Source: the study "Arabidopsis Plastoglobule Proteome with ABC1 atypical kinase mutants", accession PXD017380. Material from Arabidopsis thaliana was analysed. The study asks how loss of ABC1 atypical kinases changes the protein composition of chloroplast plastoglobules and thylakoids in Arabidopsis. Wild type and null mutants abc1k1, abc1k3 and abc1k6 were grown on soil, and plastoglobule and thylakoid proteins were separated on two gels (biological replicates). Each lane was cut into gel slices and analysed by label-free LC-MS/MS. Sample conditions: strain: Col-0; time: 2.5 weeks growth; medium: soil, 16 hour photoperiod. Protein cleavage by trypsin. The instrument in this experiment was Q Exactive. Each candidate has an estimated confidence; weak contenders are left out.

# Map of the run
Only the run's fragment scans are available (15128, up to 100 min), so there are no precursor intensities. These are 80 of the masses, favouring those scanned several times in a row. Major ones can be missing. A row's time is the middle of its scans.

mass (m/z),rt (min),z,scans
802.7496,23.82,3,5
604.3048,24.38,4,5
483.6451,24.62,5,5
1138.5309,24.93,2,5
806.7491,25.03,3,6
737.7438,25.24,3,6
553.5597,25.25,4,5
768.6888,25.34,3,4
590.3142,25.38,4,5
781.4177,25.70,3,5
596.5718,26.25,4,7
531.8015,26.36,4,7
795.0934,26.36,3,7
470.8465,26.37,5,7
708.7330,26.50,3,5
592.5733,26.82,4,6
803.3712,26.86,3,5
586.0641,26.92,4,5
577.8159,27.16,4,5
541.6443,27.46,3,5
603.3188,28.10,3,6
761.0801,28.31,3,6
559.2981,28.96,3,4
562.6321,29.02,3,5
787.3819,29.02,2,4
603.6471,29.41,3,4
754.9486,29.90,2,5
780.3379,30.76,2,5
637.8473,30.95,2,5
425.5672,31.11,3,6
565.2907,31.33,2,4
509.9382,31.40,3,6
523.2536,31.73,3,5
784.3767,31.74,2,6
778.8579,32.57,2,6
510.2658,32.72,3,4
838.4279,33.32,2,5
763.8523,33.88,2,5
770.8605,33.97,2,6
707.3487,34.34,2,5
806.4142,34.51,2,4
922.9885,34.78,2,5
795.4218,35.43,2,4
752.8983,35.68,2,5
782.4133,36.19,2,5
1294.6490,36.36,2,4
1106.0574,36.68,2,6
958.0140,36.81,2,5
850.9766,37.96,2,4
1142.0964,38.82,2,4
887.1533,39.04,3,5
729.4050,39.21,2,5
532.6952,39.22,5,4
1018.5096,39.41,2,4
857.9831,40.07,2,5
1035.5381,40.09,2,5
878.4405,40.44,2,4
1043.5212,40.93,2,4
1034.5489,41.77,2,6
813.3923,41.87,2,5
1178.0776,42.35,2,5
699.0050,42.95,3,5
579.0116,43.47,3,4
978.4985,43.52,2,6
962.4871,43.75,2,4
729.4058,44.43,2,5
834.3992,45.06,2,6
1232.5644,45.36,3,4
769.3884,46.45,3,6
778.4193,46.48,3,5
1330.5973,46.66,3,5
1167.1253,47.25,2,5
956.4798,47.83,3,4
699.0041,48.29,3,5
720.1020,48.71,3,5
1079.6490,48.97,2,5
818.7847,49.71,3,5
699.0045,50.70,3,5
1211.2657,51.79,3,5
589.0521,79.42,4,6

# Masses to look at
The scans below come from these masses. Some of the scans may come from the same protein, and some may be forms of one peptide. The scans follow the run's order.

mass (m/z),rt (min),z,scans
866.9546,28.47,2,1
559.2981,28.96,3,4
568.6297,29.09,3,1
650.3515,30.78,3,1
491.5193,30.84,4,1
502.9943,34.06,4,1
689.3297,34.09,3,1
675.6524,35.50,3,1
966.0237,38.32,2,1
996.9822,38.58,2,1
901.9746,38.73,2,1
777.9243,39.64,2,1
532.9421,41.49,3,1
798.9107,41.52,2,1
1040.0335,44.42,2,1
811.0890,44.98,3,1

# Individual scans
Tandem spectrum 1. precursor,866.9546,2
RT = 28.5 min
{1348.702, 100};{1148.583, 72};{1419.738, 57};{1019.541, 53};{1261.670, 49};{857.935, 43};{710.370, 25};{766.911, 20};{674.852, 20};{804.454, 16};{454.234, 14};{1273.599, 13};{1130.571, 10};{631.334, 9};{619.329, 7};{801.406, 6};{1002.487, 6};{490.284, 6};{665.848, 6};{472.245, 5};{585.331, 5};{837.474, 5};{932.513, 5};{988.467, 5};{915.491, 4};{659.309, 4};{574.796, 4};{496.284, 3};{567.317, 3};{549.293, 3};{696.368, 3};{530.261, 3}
Putative peptide: EALASLESQK(cam)EETIK (75%); anything else (25%)
Peaks accounted for: 490.28 [y4]; 619.33 [y5]; 804.45 [y6]; 932.51 [y7]; 1019.54 [y8]; 1148.58 [y9]; 574.80 [y9(2+)]; 1261.67 [y10]; 631.33 [y10(2+)]; 1348.70 [y11]; 674.85 [y11(2+)]; 1419.74 [y12]; 710.37 [y12(2+)]; 766.91 [y13(2+)]; 472.25 [b5]; 585.33 [b6]; 801.41 [b8]; 915.49 [y7-NH3]; 1130.57 [y9-H2O]; 665.85 [y11-H2O(2+)]; 454.23 [b5-H2O]; 567.32 [b6-H2O]; 696.37 [b7-H2O]; 857.94 [precursor-H2O(2+)]; 530.26 [int(ESQK(cam))]

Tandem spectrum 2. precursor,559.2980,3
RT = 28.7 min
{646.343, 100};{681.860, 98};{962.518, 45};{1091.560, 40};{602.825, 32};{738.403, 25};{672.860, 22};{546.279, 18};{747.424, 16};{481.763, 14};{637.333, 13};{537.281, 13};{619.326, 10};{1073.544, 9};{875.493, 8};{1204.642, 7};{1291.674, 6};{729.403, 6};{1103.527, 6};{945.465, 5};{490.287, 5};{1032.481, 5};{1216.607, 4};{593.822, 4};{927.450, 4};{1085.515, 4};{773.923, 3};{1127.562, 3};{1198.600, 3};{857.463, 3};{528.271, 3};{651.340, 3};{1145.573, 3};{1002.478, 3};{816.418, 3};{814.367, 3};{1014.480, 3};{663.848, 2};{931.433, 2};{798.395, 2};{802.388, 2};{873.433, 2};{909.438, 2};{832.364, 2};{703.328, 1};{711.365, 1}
Putative peptide: EALASLESQKEETIK (99%)
Peaks accounted for: 490.29 [y4]; 619.33 [y5]; 747.42 [y6]; 875.49 [y7]; 962.52 [y8]; 481.76 [y8(2+)]; 1091.56 [y9]; 546.28 [y9(2+)]; 1204.64 [y10]; 602.83 [y10(2+)]; 1291.67 [y11]; 646.34 [y11(2+)]; 681.86 [y12(2+)]; 738.40 [y13(2+)]; 773.92 [y14(2+)]; 1073.54 [y9-H2O]; 537.28 [y9-H2O(2+)]; 593.82 [y10-H2O(2+)]; 637.33 [y11-H2O(2+)]; 672.86 [y12-H2O(2+)]

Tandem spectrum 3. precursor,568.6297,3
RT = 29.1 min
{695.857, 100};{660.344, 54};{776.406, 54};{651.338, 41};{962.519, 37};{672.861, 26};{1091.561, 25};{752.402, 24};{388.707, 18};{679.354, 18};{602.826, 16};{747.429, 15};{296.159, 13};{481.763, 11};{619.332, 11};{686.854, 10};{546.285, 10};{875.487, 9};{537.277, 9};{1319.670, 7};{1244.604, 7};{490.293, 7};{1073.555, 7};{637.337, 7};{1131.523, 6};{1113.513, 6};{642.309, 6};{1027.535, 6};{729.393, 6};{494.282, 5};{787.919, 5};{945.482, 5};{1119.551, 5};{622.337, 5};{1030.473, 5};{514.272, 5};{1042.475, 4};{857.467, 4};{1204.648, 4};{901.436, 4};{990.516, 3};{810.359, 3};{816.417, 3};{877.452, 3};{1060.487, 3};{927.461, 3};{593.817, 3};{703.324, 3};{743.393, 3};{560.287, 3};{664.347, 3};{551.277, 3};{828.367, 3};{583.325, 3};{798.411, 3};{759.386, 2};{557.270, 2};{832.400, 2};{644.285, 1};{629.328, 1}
Relative to scan 2, the neutral mass is about 28.00 Da heavier. Shared peaks include that scan's y6, y7, y8, y8(2+), y9, y9(2+), y10 and y10(2+). Shifted by that mass, divided by the ion's charge: that scan's y11 to 1319.67, y11(2+) to 660.34, y12(2+) to 695.86, y13(2+) to 752.40, y14(2+) to 787.92.
Putative peptide: EALAS(fo)LESQKEETIK (90%)
Peaks accounted for: 490.29 [y4]; 619.33 [y5]; 747.43 [y6]; 875.49 [y7]; 962.52 [y8]; 481.76 [y8(2+)]; 1091.56 [y9]; 546.29 [y9(2+)]; 1204.65 [y10]; 602.83 [y10(2+)]; 1319.67 [y11]; 660.34 [y11(2+)]; 695.86 [y12(2+)]; 752.40 [y13(2+)]; 787.92 [y14(2+)]; 1073.56 [y9-H2O]; 537.28 [y9-H2O(2+)]; 593.82 [y10-H2O(2+)]; 651.34 [y11-H2O(2+)]; 686.85 [y12-H2O(2+)]; 743.39 [y13-H2O(2+)]; 296.16 [b3-H2O]

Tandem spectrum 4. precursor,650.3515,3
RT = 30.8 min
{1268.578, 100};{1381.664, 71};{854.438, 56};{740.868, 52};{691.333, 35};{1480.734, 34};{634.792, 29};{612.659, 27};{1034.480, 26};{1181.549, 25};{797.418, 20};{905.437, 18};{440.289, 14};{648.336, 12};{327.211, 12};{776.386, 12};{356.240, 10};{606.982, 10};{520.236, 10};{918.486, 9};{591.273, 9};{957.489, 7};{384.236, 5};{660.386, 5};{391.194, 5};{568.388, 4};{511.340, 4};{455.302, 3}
Putative peptide: IKNIVISFEEQKEESR (99%)
Peaks accounted for: 391.19 [y3]; 520.24 [y4]; 648.34 [y5]; 776.39 [y6]; 905.44 [y7]; 1034.48 [y8]; 1181.55 [y9]; 591.27 [y9(2+)]; 1268.58 [y10]; 634.79 [y10(2+)]; 1381.66 [y11]; 691.33 [y11(2+)]; 1480.73 [y12]; 740.87 [y12(2+)]; 797.42 [y13(2+)]; 854.44 [y14(2+)]; 918.49 [y15(2+)]; 612.66 [y15(3+)]; 568.39 [b5]; 440.29 [int(NIVI)]; 455.30 [int(KNIV)]

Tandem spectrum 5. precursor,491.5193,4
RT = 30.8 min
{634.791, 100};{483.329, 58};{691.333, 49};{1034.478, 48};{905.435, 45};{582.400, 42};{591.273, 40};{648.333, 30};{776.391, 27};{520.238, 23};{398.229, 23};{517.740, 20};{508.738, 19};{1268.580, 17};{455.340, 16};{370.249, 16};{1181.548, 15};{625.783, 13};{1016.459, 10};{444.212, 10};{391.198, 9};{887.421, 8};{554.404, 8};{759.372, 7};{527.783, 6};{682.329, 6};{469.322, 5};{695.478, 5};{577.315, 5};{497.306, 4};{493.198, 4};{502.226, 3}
Relative to scan 4, the neutral mass is about 14.02 Da heavier. The peaks in common include scan 4's y6, y7, y8, y9, y9(2+), y10, y10(2+) and y11(2+). Moved by the same mass: scan 4's b5 to 582.40.
Putative peptide: IK(me)NIVISFEEQKEESR (85%); anything else (15%)
Peaks accounted for: 391.20 [y3]; 520.24 [y4]; 648.33 [y5]; 776.39 [y6]; 905.44 [y7]; 1034.48 [y8]; 517.74 [y8(2+)]; 1181.55 [y9]; 591.27 [y9(2+)]; 1268.58 [y10]; 634.79 [y10(2+)]; 691.33 [y11(2+)]; 370.25 [b3]; 483.33 [b4]; 582.40 [b5]; 695.48 [b6]; 502.23 [y4-H2O]; 759.37 [y6-NH3]; 887.42 [y7-H2O]; 444.21 [y7-H2O(2+)]; 1016.46 [y8-H2O]; 508.74 [y8-H2O(2+)]; 625.78 [y10-H2O(2+)]; 682.33 [y11-H2O(2+)]; 554.40 [a5]; 493.20 [int(SFEE)]

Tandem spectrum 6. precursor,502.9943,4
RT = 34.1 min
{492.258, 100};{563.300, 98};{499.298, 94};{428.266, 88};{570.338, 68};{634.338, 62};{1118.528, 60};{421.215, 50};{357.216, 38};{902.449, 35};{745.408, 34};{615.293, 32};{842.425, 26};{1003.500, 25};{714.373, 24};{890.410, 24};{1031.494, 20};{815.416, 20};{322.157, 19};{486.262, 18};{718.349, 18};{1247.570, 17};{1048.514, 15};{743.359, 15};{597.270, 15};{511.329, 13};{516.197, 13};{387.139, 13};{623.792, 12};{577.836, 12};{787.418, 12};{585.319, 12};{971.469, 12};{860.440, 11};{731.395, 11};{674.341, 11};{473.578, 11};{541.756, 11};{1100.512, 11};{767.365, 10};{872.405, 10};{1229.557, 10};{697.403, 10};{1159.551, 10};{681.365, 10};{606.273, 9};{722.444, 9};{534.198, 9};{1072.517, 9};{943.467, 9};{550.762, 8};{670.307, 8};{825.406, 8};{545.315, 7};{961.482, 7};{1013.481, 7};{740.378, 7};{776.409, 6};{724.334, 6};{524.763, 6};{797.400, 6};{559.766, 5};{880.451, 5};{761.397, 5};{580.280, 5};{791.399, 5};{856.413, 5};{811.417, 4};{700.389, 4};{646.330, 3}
Putative peptide: DTSTEVKELDEQAAAVM(ox)R (99%)
Peaks accounted for: 322.16 [y2]; 492.26 [y4]; 563.30 [y5]; 634.34 [y6]; 890.41 [b8]; 1003.50 [b9]; 1118.53 [b10]; 559.77 [b10(2+)]; 1247.57 [b11]; 428.27 [y4-CH4SO]; 499.30 [y5-CH4SO]; 570.34 [y6-CH4SO]; 516.20 [b5-H2O]; 743.36 [b7-H2O]; 872.41 [b8-H2O]; 1100.51 [b10-H2O]; 550.76 [b10-H2O(2+)]; 1229.56 [b11-H2O]; 357.22 [int(EVK)]

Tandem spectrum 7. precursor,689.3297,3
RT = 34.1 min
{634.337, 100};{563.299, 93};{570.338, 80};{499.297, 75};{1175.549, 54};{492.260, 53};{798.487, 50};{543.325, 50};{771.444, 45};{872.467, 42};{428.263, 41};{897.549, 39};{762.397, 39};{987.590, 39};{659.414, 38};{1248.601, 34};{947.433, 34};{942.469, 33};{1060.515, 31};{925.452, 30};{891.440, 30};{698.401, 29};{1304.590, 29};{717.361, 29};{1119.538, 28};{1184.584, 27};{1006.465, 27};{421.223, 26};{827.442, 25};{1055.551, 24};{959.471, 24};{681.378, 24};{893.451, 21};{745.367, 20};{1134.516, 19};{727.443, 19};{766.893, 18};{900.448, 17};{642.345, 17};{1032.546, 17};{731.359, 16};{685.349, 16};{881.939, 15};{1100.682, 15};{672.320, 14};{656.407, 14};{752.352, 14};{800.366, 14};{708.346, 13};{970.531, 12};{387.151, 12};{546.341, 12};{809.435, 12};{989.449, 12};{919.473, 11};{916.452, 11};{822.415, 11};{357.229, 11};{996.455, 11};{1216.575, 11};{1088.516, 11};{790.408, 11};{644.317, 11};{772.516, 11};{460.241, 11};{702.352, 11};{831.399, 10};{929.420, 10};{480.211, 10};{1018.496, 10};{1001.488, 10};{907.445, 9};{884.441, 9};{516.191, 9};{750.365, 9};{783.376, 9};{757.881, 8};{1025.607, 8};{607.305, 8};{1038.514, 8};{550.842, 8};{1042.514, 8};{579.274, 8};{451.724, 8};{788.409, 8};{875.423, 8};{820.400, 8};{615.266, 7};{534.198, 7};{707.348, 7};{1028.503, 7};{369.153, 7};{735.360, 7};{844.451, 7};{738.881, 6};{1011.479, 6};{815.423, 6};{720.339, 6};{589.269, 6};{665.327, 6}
Compared with scan 6, the neutral mass is about 57.02 Da heavier. Recurring here: scan 6's y4, y5 and y6. Shifted by that mass: that scan's b8 to 947.43, b9 to 1060.52, b10 to 1175.55, b11 to 1304.59.
Putative peptide: DTSTEVK(cam)ELDEQAAAVM(ox)R (85%); anything else (15%)
Peaks accounted for: 421.22 [y3]; 492.26 [y4]; 563.30 [y5]; 634.34 [y6]; 762.40 [y7]; 891.44 [y8]; 1006.47 [y9]; 1119.54 [y10]; 1248.60 [y11]; 717.36 [y12(2+)]; 766.89 [y13(2+)]; 881.94 [y15(2+)]; 925.45 [y16(2+)]; 534.20 [b5]; 947.43 [b8]; 1060.52 [b9]; 1175.55 [b10]; 1304.59 [b11]; 752.35 [b13(2+)]; 428.26 [y4-CH4SO]; 499.30 [y5-CH4SO]; 570.34 [y6-CH4SO]; 698.40 [y7-CH4SO]; 745.37 [y7-NH3]; 827.44 [y8-CH4SO]; 942.47 [y9-CH4SO]; 989.45 [y9-NH3]; 1055.55 [y10-CH4SO]; 708.35 [y12-H2O(2+)]; 757.88 [y13-H2O(2+)]; 822.42 [y14-H2O(2+)]; 893.45 [y16-CH4SO(2+)]; 916.45 [y16-H2O(2+)]; 387.15 [b4-H2O]; 516.19 [b5-H2O]; 615.27 [b6-H2O]; 929.42 [b8-H2O]; 1042.51 [b9-H2O]; 579.27 [b10-H2O(2+)]

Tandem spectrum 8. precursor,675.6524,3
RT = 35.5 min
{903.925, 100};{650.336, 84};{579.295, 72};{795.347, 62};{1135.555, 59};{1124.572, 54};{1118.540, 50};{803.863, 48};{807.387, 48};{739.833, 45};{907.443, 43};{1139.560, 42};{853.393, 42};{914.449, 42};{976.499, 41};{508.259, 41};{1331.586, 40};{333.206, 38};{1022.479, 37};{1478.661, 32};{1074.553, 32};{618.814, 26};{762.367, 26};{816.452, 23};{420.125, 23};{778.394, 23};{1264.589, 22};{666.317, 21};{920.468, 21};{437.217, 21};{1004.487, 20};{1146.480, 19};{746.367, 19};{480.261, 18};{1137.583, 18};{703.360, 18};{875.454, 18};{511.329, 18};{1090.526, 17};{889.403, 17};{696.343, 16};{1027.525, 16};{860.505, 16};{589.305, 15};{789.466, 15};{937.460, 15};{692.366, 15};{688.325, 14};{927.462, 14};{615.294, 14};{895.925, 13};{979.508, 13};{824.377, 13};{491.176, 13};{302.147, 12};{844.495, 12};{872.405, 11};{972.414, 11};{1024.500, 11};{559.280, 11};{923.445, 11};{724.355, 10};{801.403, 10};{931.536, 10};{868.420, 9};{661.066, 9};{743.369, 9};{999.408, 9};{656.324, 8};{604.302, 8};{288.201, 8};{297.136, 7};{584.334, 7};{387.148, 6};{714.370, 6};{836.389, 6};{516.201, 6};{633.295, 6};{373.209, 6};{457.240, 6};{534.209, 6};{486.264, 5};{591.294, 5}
Relative to scan 6, the neutral mass is about 15.99 Da heavier. Shared peaks include scan 6's b10. Moved by the same mass: that scan's y5 to 579.30, y6 to 650.34.
Putative peptide: DTSTEVKELDEQAAAVM(diox)R (85%); anything else (15%)
Peaks accounted for: 437.22 [y3]; 508.26 [y4]; 579.30 [y5]; 650.34 [y6]; 778.39 [y7]; 907.44 [y8]; 1022.48 [y9]; 1135.56 [y10]; 1264.59 [y11]; 746.37 [y13(2+)]; 534.21 [b5]; 1118.54 [b10]; 688.33 [b12(2+)]; 633.30 [y6-NH3]; 559.28 [y10-H2O(2+)]; 895.93 [y16-H2O(2+)]; 387.15 [b4-H2O]; 516.20 [b5-H2O]; 743.37 [b7-H2O]; 872.41 [b8-H2O]; 615.29 [b11-H2O(2+)]

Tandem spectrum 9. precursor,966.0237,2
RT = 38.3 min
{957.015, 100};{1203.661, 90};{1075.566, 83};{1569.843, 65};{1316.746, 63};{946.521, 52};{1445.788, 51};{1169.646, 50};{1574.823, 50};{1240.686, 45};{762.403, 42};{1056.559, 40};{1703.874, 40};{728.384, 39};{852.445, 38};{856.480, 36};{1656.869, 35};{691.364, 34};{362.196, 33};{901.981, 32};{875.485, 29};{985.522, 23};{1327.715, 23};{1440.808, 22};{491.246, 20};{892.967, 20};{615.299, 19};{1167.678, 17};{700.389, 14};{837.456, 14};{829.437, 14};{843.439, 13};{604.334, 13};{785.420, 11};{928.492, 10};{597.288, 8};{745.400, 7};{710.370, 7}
Putative peptide: KVEEELKEALASLESQK (99%)
Peaks accounted for: 491.25 [y4]; 604.33 [y5]; 691.36 [y6]; 762.40 [y7]; 875.49 [y8]; 946.52 [y9]; 1075.57 [y10]; 1203.66 [y11]; 1316.75 [y12]; 1445.79 [y13]; 1574.82 [y14]; 1703.87 [y15]; 852.45 [y15(2+)]; 901.98 [y16(2+)]; 615.30 [b5]; 728.38 [b6]; 856.48 [b7]; 985.52 [b8]; 1056.56 [b9]; 1169.65 [b10]; 1240.69 [b11]; 1327.72 [b12]; 1440.81 [b13]; 1569.84 [b14]; 785.42 [b14(2+)]; 1656.87 [b15]; 892.97 [b16(2+)]; 843.44 [y15-H2O(2+)]; 597.29 [b5-H2O]; 710.37 [b6-H2O]; 700.39 [a6]; 957.02 [precursor-H2O(2+)]

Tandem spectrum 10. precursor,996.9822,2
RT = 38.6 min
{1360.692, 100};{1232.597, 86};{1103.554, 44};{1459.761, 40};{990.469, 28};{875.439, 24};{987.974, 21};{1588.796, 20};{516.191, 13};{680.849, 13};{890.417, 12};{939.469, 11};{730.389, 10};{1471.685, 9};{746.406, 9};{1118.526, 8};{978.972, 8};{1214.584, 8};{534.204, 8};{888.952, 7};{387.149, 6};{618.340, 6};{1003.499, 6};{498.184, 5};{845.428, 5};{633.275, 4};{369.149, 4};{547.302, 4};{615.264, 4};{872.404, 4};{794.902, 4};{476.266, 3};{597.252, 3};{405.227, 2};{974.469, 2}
Relative to scan 6, this peptide measures about 16.00 Da lighter. Recurring here: scan 6's b8, b9 and b10. Moved by the same mass: that scan's y4 to 476.27, y5 to 547.30, y6 to 618.34.
Putative peptide: DTSTEVKELDEQAAAVMR (99%)
Peaks accounted for: 405.23 [y3]; 476.27 [y4]; 547.30 [y5]; 618.34 [y6]; 746.41 [y7]; 875.44 [y8]; 990.47 [y9]; 1103.55 [y10]; 1232.60 [y11]; 1360.69 [y12]; 680.85 [y12(2+)]; 1459.76 [y13]; 730.39 [y13(2+)]; 1588.80 [y14]; 794.90 [y14(2+)]; 845.43 [y15(2+)]; 888.95 [y16(2+)]; 939.47 [y17(2+)]; 534.20 [b5]; 633.28 [b6]; 890.42 [b8]; 1003.50 [b9]; 1118.53 [b10]; 1214.58 [y11-H2O]; 387.15 [b4-H2O]; 516.19 [b5-H2O]; 615.26 [b6-H2O]; 872.40 [b8-H2O]; 987.97 [precursor-H2O(2+)]

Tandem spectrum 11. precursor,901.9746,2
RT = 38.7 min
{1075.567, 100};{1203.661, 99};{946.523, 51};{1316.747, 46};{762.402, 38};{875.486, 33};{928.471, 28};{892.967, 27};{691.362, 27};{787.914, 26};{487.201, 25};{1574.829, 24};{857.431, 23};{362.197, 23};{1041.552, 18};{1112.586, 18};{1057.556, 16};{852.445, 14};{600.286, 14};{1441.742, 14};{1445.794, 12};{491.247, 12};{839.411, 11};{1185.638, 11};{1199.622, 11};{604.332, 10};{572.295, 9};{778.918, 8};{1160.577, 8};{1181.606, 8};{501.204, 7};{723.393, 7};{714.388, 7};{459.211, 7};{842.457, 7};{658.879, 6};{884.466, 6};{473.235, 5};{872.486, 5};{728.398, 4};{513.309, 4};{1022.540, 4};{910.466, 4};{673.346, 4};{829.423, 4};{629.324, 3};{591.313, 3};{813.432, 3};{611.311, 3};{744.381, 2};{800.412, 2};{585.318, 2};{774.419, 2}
Relative to scan 9, the neutral mass is about 128.10 Da lighter. Shared peaks include scan 9's y8, y9, y10, y11, y12, y13, y14 and y15(2+). Shifted by that mass: that scan's b5 to 487.20 (b4 here), b6 to 600.29 (b5 here), b8 to 857.43 (b7 here), b9 to 928.47 (b8 here), b10 to 1041.55 (b9 here).
Putative peptide: VEEELKEALASLESQK (99%)
Peaks accounted for: 491.25 [y4]; 604.33 [y5]; 691.36 [y6]; 762.40 [y7]; 875.49 [y8]; 946.52 [y9]; 1075.57 [y10]; 1203.66 [y11]; 1316.75 [y12]; 658.88 [y12(2+)]; 1445.79 [y13]; 723.39 [y13(2+)]; 1574.83 [y14]; 787.91 [y14(2+)]; 852.45 [y15(2+)]; 487.20 [b4]; 600.29 [b5]; 857.43 [b7]; 928.47 [b8]; 1041.55 [b9]; 1112.59 [b10]; 1199.62 [b11]; 1441.74 [b13]; 473.24 [y4-H2O]; 673.35 [y6-H2O]; 744.38 [y7-H2O]; 1057.56 [y10-H2O]; 1185.64 [y11-H2O]; 714.39 [y13-H2O(2+)]; 778.92 [y14-H2O(2+)]; 839.41 [b7-H2O]; 910.47 [b8-H2O]; 1181.61 [b11-H2O]; 591.31 [b11-H2O(2+)]; 459.21 [a4]; 572.30 [a5]; 892.97 [precursor-H2O(2+)]

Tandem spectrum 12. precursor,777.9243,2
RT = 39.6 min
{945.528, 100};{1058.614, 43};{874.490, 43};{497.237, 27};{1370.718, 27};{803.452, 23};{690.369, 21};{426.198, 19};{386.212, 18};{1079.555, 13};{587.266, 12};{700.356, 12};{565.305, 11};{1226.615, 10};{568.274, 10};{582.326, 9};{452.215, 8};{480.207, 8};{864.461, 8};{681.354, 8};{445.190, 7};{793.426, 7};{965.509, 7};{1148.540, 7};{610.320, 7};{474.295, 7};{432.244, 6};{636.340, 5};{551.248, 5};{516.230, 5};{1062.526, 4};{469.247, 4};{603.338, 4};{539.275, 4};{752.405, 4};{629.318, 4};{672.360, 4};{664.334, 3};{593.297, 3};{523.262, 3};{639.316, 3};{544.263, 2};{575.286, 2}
Putative peptide: ALD(-h2o)SQIAALSEDIVK (65%); ALDS(-h2o)QIAALSEDIVK (20%)
The peaks do not settle the modification site.
Peaks accounted for (best match): 474.30 [y4]; 603.34 [y5]; 690.37 [y6]; 803.45 [y7]; 874.49 [y8]; 945.53 [y9]; 1058.61 [y10]; 1370.72 [y13]; 497.24 [b5]; 610.32 [b6]; 681.35 [b7]; 752.41 [b8]; 672.36 [y6-H2O]; 480.21 [b5-NH3]; 593.30 [b6-NH3]; 664.33 [b7-NH3]; 582.33 [a6]; 426.20 [int(LD(-h2o)SQ)]

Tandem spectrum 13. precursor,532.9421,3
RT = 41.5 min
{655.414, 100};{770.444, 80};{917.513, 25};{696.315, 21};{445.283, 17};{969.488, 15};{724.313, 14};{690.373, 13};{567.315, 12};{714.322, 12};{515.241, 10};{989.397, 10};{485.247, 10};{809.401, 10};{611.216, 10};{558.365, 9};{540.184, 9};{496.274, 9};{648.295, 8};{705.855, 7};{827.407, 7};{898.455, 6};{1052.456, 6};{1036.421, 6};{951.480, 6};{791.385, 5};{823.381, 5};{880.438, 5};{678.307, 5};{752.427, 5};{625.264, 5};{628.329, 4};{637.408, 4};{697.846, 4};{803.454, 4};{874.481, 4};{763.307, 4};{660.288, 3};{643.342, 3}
Putative peptide: ALDSQIAALSEDIVK + an aluminium ion in place of three protons (+23.958 Da) (site open) (40%); anything else (60%)
Peaks accounted for: 714.32 [y6]; 827.41 [y7]; 898.46 [y8]; 969.49 [y9]; 485.25 [y9(2+)]; 515.24 [b5]; 628.33 [b6]; 696.32 [y6-H2O]; 809.40 [y7-H2O]; 880.44 [y8-H2O]; 951.48 [y9-H2O]; 697.85 [y13-H2O(2+)]

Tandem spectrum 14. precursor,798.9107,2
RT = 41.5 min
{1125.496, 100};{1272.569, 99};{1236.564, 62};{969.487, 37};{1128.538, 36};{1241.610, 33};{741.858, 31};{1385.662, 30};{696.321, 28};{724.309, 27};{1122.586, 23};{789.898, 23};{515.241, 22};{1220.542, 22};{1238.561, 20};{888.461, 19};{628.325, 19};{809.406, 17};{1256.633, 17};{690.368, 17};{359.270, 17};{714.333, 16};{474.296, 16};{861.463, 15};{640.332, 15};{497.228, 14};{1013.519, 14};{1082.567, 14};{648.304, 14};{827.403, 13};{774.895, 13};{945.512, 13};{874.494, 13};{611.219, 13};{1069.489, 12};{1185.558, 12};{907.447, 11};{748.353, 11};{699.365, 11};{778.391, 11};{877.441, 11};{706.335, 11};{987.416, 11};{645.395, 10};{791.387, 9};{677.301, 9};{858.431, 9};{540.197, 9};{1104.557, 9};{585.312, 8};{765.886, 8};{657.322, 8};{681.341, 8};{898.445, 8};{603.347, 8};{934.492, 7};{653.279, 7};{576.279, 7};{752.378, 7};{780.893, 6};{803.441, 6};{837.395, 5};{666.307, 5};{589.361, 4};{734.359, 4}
Putative peptide: ALDSQIAALSEDIVK + an aluminium ion in place of three protons (+23.958 Da) (site open) (90%)
Peaks accounted for: 359.27 [y3]; 474.30 [y4]; 714.33 [y6]; 827.40 [y7]; 898.45 [y8]; 969.49 [y9]; 1082.57 [y10]; 515.24 [b5]; 628.33 [b6]; 699.37 [b7]; 1238.56 [b12]; 696.32 [y6-H2O]; 809.41 [y7-H2O]; 640.33 [y12-H2O(2+)]; 497.23 [b5-H2O]; 1220.54 [b12-H2O]; 789.90 [precursor-H2O(2+)]

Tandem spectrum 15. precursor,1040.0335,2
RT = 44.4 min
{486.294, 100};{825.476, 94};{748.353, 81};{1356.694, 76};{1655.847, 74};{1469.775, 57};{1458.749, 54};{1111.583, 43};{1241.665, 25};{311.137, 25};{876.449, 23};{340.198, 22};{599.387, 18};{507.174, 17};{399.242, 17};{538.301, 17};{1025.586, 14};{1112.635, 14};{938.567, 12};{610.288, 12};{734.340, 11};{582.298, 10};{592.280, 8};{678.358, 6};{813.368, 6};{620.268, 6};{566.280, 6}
Putative peptide: YFIGELDESSLPEIPELK (99%)
Peaks accounted for: 486.29 [y4]; 599.39 [y5]; 825.48 [y7]; 938.57 [y8]; 1025.59 [y9]; 1112.64 [y10]; 1241.67 [y11]; 1356.69 [y12]; 1469.78 [y13]; 1655.85 [y15]; 311.14 [b2]; 610.29 [b5]; 876.45 [y16-NH3(2+)]; 592.28 [b5-H2O]; 582.30 [a5]; 566.28 [int(PEIPE)]

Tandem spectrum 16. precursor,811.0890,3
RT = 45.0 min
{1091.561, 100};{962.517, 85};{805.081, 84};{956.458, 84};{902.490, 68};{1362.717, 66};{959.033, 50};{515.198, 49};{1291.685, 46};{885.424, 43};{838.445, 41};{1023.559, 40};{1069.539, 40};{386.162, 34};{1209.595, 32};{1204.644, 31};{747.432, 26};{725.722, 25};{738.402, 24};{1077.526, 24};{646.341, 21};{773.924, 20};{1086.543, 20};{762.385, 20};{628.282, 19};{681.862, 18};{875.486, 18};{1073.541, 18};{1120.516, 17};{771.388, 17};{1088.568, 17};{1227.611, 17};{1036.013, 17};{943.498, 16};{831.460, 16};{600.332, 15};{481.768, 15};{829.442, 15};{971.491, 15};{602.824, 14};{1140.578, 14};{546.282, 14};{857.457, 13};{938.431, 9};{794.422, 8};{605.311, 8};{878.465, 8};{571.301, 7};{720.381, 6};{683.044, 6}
Against scan 3, this peptide measures about 727.38 Da heavier. Recurring here: scan 3's y6, y7, y8, y8(2+), y9, y9(2+), y10 and y10(2+).
Putative peptide: (fo)-VEEELKEALASLESQKEETIK (75%); anything else (25%)
Peaks accounted for: 747.43 [y6]; 875.49 [y7]; 962.52 [y8]; 481.77 [y8(2+)]; 1091.56 [y9]; 546.28 [y9(2+)]; 1204.64 [y10]; 602.82 [y10(2+)]; 1291.69 [y11]; 646.34 [y11(2+)]; 1362.72 [y12]; 681.86 [y12(2+)]; 738.40 [y13(2+)]; 773.92 [y14(2+)]; 838.45 [y15(2+)]; 902.49 [y16(2+)]; 959.03 [y17(2+)]; 1023.56 [y18(2+)]; 725.72 [y19(3+)]; 386.16 [b3]; 515.20 [b4]; 628.28 [b5]; 885.42 [b7]; 956.46 [b8]; 1069.54 [b9]; 1140.58 [b10]; 1227.61 [b11]; 971.49 [b17(2+)]; 1036.01 [b18(2+)]; 1086.54 [b19(2+)]; 1073.54 [y9-H2O]; 829.44 [y15-H2O(2+)]; 1209.60 [b11-H2O]; 605.31 [b11-H2O(2+)]; 1077.53 [b19-H2O(2+)]; 805.08 [precursor-H2O(3+)]

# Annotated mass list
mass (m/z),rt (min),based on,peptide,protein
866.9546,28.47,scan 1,EALASLESQK(cam)EETIK (uncertain),"PDE334, if the peptide is right"
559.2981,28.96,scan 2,EALASLESQKEETIK,PDE334
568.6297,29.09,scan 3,EALAS(fo)LESQKEETIK,PDE334
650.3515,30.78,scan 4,IKNIVISFEEQKEESR,rps15
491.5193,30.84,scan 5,IK(me)NIVISFEEQKEESR,rps15
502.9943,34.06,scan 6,DTSTEVKELDEQAAAVM(ox)R,PDE334
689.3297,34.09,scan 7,DTSTEVK(cam)ELDEQAAAVM(ox)R,PDE334
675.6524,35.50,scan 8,DTSTEVKELDEQAAAVM(diox)R,PDE334
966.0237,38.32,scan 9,KVEEELKEALASLESQK,PDE334
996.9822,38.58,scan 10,DTSTEVKELDEQAAAVMR,PDE334
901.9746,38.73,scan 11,VEEELKEALASLESQK,PDE334
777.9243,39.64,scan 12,ALD(-h2o)SQIAALSEDIVK (site uncertain),PDE334
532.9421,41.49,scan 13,ALDSQIAALSEDIVK + an aluminium ion in place of three protons (+23.958 Da) (site open) (only a guess),"PDE334, if the peptide is right"
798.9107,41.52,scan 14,ALDSQIAALSEDIVK + an aluminium ion in place of three protons (+23.958 Da) (site open),PDE334
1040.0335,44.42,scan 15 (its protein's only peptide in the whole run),YFIGELDESSLPEIPELK,CB5-A (rests on one peptide)
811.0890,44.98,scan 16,(fo)-VEEELKEALASLESQKEETIK (uncertain),"PDE334, if the peptide is right"

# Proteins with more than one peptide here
- Scans 2, 3, 6, 7, 8, 9, 10, 11, 12 and 14: 5 peptides of AT4g32260/F10M6_100 (PDE334, Q42139). These scans cover residues 130-147 and 178-214 of its 219 residues. Scans 1, 13 and 16 may belong here too.